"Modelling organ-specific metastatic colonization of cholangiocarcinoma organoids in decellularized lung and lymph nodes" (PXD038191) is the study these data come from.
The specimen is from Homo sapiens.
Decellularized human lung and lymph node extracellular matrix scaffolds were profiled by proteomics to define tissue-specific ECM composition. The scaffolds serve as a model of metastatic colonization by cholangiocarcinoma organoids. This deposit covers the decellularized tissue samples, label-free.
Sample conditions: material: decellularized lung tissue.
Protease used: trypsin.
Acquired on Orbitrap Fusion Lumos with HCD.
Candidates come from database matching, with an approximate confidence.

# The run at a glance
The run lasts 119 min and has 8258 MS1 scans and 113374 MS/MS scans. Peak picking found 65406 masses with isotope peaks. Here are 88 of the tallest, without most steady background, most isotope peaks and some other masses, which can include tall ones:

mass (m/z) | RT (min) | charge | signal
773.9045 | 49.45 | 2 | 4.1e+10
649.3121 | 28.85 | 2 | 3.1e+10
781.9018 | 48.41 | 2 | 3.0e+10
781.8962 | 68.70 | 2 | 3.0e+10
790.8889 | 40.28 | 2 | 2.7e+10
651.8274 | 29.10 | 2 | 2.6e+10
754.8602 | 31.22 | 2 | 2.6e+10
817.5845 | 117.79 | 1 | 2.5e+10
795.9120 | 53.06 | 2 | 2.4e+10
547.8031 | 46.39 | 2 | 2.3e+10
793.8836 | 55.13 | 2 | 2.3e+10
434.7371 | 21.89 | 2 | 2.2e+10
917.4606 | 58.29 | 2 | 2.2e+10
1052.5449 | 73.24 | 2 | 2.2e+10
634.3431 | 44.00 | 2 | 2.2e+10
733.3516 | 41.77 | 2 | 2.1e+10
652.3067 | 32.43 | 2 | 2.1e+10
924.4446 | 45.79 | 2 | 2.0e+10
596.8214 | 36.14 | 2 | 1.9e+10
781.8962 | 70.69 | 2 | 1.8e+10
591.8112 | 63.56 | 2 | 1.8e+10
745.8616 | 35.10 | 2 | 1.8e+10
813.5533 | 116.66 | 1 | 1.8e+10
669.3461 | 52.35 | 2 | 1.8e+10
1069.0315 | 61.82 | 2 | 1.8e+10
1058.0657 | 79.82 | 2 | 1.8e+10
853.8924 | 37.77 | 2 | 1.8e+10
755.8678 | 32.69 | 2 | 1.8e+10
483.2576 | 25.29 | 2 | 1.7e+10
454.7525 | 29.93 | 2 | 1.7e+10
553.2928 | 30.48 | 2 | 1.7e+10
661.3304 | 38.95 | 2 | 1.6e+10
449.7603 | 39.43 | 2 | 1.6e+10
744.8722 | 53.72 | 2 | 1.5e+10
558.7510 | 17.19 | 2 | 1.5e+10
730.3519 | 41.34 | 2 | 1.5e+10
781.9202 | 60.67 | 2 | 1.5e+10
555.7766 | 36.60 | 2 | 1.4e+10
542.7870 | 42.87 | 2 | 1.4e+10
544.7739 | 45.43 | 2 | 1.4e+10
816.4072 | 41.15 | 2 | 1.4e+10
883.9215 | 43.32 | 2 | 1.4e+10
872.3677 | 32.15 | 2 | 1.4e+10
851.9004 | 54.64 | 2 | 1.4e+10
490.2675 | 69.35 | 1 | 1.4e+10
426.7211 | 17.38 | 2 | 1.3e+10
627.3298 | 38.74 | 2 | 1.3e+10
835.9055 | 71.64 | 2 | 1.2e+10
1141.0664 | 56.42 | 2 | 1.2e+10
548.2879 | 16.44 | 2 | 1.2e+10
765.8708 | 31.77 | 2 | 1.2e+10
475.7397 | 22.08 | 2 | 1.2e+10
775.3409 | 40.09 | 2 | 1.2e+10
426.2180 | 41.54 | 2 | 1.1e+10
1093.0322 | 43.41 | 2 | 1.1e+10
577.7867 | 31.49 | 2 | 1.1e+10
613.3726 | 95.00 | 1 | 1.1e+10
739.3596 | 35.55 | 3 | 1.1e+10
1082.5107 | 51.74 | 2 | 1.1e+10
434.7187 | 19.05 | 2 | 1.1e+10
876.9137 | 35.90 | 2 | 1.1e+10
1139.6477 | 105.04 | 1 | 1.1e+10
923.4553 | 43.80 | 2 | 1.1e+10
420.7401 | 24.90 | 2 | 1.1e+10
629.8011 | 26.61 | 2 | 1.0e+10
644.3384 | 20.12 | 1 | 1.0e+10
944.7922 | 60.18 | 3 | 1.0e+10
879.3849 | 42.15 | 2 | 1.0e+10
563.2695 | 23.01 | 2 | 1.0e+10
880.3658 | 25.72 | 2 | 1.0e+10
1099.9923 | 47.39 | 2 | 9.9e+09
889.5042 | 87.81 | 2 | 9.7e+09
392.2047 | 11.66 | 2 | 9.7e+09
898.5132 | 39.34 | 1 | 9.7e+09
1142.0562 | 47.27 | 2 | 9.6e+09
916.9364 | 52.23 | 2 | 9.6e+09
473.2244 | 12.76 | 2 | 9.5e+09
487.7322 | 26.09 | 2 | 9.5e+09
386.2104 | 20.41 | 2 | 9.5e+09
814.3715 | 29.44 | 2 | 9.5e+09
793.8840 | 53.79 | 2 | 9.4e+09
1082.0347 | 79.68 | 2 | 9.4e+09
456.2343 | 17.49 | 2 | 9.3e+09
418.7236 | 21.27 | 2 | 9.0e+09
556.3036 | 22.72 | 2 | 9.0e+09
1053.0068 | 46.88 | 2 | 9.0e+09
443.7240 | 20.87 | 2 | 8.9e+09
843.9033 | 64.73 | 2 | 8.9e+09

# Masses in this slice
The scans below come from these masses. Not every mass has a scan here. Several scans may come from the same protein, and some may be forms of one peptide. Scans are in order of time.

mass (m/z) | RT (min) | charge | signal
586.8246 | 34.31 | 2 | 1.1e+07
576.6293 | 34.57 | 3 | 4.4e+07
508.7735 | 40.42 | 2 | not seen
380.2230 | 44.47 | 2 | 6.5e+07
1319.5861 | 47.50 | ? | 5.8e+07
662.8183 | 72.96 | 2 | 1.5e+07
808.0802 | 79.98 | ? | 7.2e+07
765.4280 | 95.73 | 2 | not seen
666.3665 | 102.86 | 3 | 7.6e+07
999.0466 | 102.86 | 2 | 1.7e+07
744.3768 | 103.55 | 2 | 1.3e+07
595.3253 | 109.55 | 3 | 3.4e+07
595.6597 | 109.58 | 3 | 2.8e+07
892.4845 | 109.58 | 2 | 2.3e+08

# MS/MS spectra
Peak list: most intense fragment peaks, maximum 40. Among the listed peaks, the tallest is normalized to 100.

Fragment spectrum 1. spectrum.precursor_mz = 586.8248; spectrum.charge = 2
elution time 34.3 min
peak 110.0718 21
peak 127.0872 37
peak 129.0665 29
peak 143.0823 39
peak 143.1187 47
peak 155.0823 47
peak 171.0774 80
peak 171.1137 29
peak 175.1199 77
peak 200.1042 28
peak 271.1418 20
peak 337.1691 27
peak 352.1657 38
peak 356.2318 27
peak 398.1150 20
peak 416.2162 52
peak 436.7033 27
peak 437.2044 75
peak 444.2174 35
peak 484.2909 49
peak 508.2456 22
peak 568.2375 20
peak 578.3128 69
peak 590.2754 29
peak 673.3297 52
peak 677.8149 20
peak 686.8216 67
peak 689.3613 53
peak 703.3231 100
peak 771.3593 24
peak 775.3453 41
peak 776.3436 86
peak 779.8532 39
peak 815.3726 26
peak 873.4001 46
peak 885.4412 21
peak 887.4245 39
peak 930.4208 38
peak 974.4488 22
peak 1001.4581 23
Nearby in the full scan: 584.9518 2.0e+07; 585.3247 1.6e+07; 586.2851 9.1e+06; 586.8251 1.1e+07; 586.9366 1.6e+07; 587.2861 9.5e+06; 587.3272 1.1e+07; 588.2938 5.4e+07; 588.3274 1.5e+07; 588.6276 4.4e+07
Assigned peaks: 175.1199: y1, 689.3613: y6, 484.2909: b4, 885.4412: b8, 578.3128: precursor-NH3^2+
First choice: RVLDSEGQLR
Estimated confidence: probable
Protein: EMILIN-1 (EMILIN1, Q9Y6C2)

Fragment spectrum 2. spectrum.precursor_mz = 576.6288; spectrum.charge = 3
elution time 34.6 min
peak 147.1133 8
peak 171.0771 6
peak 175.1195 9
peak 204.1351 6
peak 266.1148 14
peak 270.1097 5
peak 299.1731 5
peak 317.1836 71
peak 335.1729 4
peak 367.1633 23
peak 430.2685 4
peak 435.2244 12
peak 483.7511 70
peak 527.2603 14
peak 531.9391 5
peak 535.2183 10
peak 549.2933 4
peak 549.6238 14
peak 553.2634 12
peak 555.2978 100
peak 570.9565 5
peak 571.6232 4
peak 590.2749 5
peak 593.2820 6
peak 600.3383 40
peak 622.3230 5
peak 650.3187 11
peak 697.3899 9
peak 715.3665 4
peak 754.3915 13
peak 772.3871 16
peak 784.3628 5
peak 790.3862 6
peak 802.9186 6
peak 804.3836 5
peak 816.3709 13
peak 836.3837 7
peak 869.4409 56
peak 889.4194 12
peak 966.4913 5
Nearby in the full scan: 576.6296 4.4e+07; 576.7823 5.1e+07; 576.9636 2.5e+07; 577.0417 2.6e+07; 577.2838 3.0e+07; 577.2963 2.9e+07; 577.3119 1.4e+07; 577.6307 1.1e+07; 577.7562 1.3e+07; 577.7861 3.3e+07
Assigned peaks: 175.1195: y1, 590.2749: y5, 816.3709: y7, 555.2978: precursor-CH4SO^3+, 570.9565: precursor-NH3^3+
First choice: RPEM(ox)LLRPESC(cam)PAR
Estimated confidence: uncertain
Protein: Agrin (AGRN, O00468), if the peptide is right

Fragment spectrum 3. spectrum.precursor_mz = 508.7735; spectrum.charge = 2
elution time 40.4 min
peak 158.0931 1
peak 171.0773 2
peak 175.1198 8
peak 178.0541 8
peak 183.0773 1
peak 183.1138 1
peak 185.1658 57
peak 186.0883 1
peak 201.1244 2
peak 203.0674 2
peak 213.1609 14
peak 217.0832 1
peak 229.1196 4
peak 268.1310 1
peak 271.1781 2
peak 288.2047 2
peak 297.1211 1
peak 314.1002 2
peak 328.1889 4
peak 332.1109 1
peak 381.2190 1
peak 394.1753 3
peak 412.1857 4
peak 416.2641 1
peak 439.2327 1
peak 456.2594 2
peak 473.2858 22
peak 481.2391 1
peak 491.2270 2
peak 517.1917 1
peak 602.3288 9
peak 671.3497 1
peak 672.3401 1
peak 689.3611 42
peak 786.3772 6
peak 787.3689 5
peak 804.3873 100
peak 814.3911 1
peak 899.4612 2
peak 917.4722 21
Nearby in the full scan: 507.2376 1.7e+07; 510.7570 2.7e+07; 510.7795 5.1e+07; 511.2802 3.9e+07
Compared with scan 1, this peptide measures about 156.10 Da lighter. The peaks in common include that scan's y1 and y6. Shifted by that mass: scan 1's b4 to 328.1889 (b3 here).
Assigned peaks: 175.1198: y1, 288.2047: y2, 416.2641: y3, 473.2858: y4, 602.3288: y5, 689.3611: y6, 804.3873: y7, 917.4722: y8, 213.1609: b2, 328.1889: b3, 158.0931: y1-NH3, 271.1781: y2-NH3, 456.2594: y4-NH3, 671.3497: y6-H2O, 672.3401: y6-NH3, 786.3772: y7-H2O, 787.3689: y7-NH3, 899.4612: y8-H2O, 185.1658: a2, 186.0883: int(GQ), 201.1244: int(LD-CO), 203.0674: int(DS), 217.0832: int(SE), 229.1196: int(LD), 314.1002: int(DSE-H2O), 332.1109: int(DSE)
First choice: VLDSEGQLR
Estimated confidence: secure
Protein: EMILIN-1 (EMILIN1, Q9Y6C2)

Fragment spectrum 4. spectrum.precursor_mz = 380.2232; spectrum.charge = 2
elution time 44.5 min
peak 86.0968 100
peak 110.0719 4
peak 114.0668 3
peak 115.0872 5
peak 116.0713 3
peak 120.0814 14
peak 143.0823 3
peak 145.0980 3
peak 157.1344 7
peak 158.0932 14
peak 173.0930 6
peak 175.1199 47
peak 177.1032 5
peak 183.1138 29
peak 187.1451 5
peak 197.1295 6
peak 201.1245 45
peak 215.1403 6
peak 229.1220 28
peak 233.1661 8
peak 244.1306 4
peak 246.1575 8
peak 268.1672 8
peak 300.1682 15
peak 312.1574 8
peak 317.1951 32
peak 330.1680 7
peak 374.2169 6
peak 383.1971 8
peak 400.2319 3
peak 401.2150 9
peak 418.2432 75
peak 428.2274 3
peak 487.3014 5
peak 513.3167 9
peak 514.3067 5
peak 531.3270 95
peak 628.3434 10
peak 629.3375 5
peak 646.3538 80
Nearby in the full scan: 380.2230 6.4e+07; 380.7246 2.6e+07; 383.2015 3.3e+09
Assigned peaks: 175.1199: y1, 246.1575: y2, 317.1951: y3, 418.2432: y4, 531.3270: y5, 646.3538: y6, 229.1220: b2, 158.0932: y1-NH3, 300.1682: y3-NH3, 400.2319: y4-H2O, 401.2150: y4-NH3, 513.3167: y5-H2O, 514.3067: y5-NH3, 628.3434: y6-H2O, 201.1245: a2, 115.0872: int(AA-CO), 143.0823: int(AA), 145.0980: int(TA-CO), 173.0930: int(TA), 187.1451: int(LT-CO), 197.1295: int(LT-H2O), 215.1403: int(LT), 244.1306: int(TAA), 312.1574: int(N(deam)LT-H2O), 330.1680: int(N(deam)LT), 86.0968: L/I immonium
First choice: LN(deam)LTAAR
Estimated confidence: secure
Protein: EMILIN-1 (EMILIN1, Q9Y6C2) (or a close relative)

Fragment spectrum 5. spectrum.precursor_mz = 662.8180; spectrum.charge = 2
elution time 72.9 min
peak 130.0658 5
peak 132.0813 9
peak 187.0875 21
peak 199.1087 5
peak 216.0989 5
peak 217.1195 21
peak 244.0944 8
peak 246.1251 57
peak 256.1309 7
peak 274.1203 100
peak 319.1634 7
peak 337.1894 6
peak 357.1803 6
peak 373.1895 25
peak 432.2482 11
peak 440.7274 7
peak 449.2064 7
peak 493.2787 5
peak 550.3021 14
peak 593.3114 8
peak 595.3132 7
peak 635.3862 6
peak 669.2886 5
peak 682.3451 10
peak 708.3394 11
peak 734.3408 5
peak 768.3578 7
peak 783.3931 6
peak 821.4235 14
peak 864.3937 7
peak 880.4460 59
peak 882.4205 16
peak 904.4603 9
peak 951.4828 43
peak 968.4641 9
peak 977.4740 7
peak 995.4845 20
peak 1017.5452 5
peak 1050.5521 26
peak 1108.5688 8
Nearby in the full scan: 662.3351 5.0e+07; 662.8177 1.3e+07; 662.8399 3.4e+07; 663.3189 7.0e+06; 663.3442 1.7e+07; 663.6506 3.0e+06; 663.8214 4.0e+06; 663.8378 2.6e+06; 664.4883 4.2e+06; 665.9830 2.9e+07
Assigned peaks: 593.3114: y5, 708.3394: y6, 821.4235: y7, 968.4641: y8, 244.0944: b2, 357.1803: b3, 904.4603: y8-CH4SO, 1017.5452: y9-CH4SO, 216.0989: a2
First choice: NELM(ox)LN(deam)SSLMR
Estimated confidence: probable
Protein: Agrin (AGRN, O00468)

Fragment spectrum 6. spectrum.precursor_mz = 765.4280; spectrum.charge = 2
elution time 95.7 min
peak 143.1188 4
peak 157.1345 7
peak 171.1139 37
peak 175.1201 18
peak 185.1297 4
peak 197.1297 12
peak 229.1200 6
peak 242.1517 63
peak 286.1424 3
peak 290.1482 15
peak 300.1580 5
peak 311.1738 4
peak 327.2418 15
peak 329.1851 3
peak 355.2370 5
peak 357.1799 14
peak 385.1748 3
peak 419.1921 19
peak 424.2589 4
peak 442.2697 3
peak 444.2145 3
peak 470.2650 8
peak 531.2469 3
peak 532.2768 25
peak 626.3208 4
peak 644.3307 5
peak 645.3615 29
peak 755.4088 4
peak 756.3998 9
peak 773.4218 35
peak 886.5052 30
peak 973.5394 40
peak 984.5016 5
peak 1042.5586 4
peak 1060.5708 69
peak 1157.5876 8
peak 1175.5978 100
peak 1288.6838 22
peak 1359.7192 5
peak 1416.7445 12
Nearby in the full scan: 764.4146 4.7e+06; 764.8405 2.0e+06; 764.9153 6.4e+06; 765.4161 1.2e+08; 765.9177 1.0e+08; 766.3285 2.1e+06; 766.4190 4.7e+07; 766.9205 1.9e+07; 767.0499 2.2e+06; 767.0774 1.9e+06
Assigned peaks: 175.1201: y1, 290.1482: y2, 419.1921: y3, 532.2768: y4, 645.3615: y5, 773.4218: y6, 886.5052: y7, 973.5394: y8, 1060.5708: y9, 1175.5978: y10, 1288.6838: y11, 1359.7192: y12, 1416.7445: y13, 171.1139: b2, 242.1517: b3, 355.2370: b4, 470.2650: b5, 644.3307: b7, 755.4088: y6-H2O, 1042.5586: y9-H2O, 1157.5876: y10-H2O, 626.3208: b7-H2O, 143.1188: a2, 327.2418: a4, 442.2697: a5, 157.1345: int(AL-CO), 185.1297: int(AL), 229.1200: int(LN(deam)), 300.1580: int(ALN(deam)), 311.1738: int(SLQ-H2O), 329.1851: int(SLQ), 357.1799: int(GALN(deam))
First choice: LGALN(deam)SSLQLLEDR
Estimated confidence: probable
Protein: EMILIN-1 (EMILIN1, Q9Y6C2)

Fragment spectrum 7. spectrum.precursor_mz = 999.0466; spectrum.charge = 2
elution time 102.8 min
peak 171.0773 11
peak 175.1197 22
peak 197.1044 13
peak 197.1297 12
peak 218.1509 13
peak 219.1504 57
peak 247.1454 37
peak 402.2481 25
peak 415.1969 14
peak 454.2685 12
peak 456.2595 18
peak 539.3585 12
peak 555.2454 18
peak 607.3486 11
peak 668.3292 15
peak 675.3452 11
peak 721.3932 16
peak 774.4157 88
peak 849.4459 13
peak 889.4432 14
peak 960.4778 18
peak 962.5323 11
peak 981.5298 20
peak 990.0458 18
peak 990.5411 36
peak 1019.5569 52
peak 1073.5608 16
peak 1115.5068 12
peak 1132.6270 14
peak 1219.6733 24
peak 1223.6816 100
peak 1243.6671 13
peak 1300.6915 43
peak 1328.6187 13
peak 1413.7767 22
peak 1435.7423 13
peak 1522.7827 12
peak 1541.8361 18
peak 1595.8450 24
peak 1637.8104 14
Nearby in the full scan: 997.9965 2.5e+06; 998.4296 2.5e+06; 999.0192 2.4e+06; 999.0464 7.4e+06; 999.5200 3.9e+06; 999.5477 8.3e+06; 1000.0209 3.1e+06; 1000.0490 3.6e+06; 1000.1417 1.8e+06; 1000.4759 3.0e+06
Assigned peaks: 175.1197: y1, 402.2481: y4, 675.3452: y7, 774.4157: y8, 889.4432: y9, 960.4778: y10, 1073.5608: y11, 1243.6671: y13, 1300.6915: y14, 1413.7767: y15, 1541.8361: y16, 456.2595: b4, 1223.6816: b12, 1595.8450: b16, 197.1044: b2-NH3, 990.0458: precursor-H2O^2+, 990.5411: precursor-NH3^2+
First choice: GRLEQLGGLLAN(deam)VSGELGGR
Estimated confidence: secure
Protein: EMILIN-1 (EMILIN1, Q9Y6C2)

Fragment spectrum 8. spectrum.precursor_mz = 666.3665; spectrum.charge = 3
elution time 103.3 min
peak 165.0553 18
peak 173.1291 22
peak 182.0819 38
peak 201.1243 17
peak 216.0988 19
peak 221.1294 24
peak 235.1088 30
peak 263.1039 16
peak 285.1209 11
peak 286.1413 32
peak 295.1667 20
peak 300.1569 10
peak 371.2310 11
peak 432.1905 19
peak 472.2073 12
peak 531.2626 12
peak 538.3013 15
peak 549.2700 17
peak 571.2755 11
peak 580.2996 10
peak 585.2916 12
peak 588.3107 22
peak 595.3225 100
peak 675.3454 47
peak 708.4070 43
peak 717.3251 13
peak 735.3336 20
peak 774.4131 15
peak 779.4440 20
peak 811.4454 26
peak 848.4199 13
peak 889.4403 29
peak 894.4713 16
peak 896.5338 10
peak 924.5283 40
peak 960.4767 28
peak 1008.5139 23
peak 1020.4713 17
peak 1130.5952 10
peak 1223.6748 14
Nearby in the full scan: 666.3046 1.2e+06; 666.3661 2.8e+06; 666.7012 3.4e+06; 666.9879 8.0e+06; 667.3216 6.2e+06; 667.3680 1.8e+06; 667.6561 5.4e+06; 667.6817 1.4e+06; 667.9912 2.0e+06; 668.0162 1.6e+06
Same neutral mass as scan 7, at another charge. The peaks in common include that scan's b12, y7, y8, y9 and y10.
Assigned peaks: 588.3107: y6, 675.3454: y7, 774.4131: y8, 889.4403: y9, 960.4767: y10, 595.3225: y18^3+, 811.4454: b8, 924.5283: b9, 1223.6748: b12, 896.5338: a9, 286.1413: int(AN(deam)V), 300.1569: int(LAN(deam))
First choice: GRLEQLGGLLAN(deam)VSGELGGR
Estimated confidence: probable
Protein: EMILIN-1 (EMILIN1, Q9Y6C2)

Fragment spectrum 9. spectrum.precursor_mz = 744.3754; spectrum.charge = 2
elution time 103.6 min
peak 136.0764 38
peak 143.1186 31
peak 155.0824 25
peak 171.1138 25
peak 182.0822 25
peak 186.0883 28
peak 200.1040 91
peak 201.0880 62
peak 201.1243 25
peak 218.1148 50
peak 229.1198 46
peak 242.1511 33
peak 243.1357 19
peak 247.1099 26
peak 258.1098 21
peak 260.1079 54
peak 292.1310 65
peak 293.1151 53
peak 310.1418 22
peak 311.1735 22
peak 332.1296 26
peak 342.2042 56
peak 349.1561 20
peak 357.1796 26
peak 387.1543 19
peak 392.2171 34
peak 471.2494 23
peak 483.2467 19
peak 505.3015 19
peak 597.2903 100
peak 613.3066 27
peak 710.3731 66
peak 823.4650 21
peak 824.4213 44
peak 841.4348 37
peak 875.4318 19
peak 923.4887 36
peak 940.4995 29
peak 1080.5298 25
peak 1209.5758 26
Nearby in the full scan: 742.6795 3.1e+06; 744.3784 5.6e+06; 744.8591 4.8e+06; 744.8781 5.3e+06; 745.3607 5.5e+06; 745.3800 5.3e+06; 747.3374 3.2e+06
Assigned peaks: 218.1148: y2, 349.1561: y3, 229.1198: b2, 342.2042: b3, 841.4348: b7, 940.4995: b8, 200.1040: y2-H2O, 201.0880: y2-NH3, 332.1296: y3-NH3, 201.1243: a2, 260.1079: int(GAM), 357.1796: int(EQV), 387.1543: int(EEQ), 471.2494: int(DLLE)
First choice: LDLLEEQVAGAMQA
Estimated confidence: probable
Protein: EMILIN-1 (EMILIN1, Q9Y6C2)

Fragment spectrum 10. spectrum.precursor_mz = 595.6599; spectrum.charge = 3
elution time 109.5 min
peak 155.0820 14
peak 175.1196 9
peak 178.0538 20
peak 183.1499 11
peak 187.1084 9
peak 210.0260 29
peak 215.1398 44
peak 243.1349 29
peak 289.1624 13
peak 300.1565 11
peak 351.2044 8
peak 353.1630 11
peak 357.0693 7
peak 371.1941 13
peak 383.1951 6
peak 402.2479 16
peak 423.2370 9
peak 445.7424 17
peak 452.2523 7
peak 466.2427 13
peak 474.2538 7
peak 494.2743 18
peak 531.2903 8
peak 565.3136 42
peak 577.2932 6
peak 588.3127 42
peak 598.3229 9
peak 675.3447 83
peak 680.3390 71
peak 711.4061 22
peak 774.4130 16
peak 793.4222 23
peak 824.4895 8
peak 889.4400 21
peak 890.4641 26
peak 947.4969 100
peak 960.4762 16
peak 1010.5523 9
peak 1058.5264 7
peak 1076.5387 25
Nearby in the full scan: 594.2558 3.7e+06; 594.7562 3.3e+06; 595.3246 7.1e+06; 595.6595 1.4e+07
Assigned peaks: 175.1196: y1, 289.1624: y3, 402.2479: y4, 531.2903: y5, 588.3127: y6, 675.3447: y7, 774.4130: y8, 889.4400: y9, 960.4762: y10, 243.1349: b2, 371.1941: b3, 598.3229: b6, 711.4061: b7, 824.4895: b8, 1010.5523: b10, 215.1398: a2, 187.1084: int(VS), 300.1565: int(LAN(deam))
First choice: LEQLGGLLAN(deam)VSGELGGR as its M+1 isotope
Estimated confidence: probable
Protein: EMILIN-1 (EMILIN1, Q9Y6C2)

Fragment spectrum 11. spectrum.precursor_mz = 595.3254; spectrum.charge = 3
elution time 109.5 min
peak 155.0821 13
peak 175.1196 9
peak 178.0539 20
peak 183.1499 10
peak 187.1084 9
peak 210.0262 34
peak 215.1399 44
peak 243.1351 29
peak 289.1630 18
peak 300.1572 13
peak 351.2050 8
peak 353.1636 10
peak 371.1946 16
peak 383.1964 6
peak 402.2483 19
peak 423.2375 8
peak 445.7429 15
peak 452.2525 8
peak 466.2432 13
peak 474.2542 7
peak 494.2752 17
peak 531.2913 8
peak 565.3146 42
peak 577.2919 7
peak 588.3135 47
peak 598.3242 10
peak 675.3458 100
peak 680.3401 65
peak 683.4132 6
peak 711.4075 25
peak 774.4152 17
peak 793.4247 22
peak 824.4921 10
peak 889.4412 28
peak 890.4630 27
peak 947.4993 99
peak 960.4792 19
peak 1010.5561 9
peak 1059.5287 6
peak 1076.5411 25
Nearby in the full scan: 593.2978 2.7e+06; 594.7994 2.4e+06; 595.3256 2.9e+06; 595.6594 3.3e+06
Compared with scan 8, this peptide measures about 213.12 Da lighter. Shared peaks include scan 8's y6, y7, y8, y9 and y10. Moved by the same mass: scan 8's b8 to 598.3242 (b6 here), b9 to 711.4075 (b7 here), b12 to 1010.5561 (b10 here).
Assigned peaks: 175.1196: y1, 289.1630: y3, 402.2483: y4, 531.2913: y5, 588.3135: y6, 675.3458: y7, 774.4152: y8, 889.4412: y9, 960.4792: y10, 243.1351: b2, 371.1946: b3, 598.3242: b6, 711.4075: b7, 824.4921: b8, 1010.5561: b10, 215.1399: a2, 683.4132: a7, 187.1084: int(VS), 300.1572: int(LAN(deam))
First choice: LEQLGGLLAN(deam)VSGELGGR
Estimated confidence: secure
Protein: EMILIN-1 (EMILIN1, Q9Y6C2)

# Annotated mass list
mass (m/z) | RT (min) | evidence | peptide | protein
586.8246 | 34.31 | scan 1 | RVLDSEGQLR | EMILIN1
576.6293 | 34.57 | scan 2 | RPEM(ox)LLRPESC(cam)PAR (uncertain) | AGRN, if the peptide is right
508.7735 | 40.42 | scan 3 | VLDSEGQLR | EMILIN1
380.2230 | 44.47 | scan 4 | LN(deam)LTAAR | EMILIN1 (or a close relative)
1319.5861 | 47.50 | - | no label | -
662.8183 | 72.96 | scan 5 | NELM(ox)LN(deam)SSLMR | AGRN
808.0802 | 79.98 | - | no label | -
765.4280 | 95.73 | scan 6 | LGALN(deam)SSLQLLEDR | EMILIN1
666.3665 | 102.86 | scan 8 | GRLEQLGGLLAN(deam)VSGELGGR | EMILIN1
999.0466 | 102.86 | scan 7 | GRLEQLGGLLAN(deam)VSGELGGR | EMILIN1
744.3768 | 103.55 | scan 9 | LDLLEEQVAGAMQA | EMILIN1
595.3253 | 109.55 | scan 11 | LEQLGGLLAN(deam)VSGELGGR | EMILIN1
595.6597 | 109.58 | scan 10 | LEQLGGLLAN(deam)VSGELGGR as its M+1 isotope | EMILIN1
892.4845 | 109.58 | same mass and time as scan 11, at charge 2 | LEQLGGLLAN(deam)VSGELGGR | EMILIN1

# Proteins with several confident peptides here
- Scans 1, 3, 4, 6, 7, 8, 9, 10 and 11: 7 peptides of EMILIN-1 (EMILIN1, Q9Y6C2). These scans cover residues 444-477, 503-512, 560-566 and 790-803 of its 1016 residues. 1 of the peptides could also come from a close relative.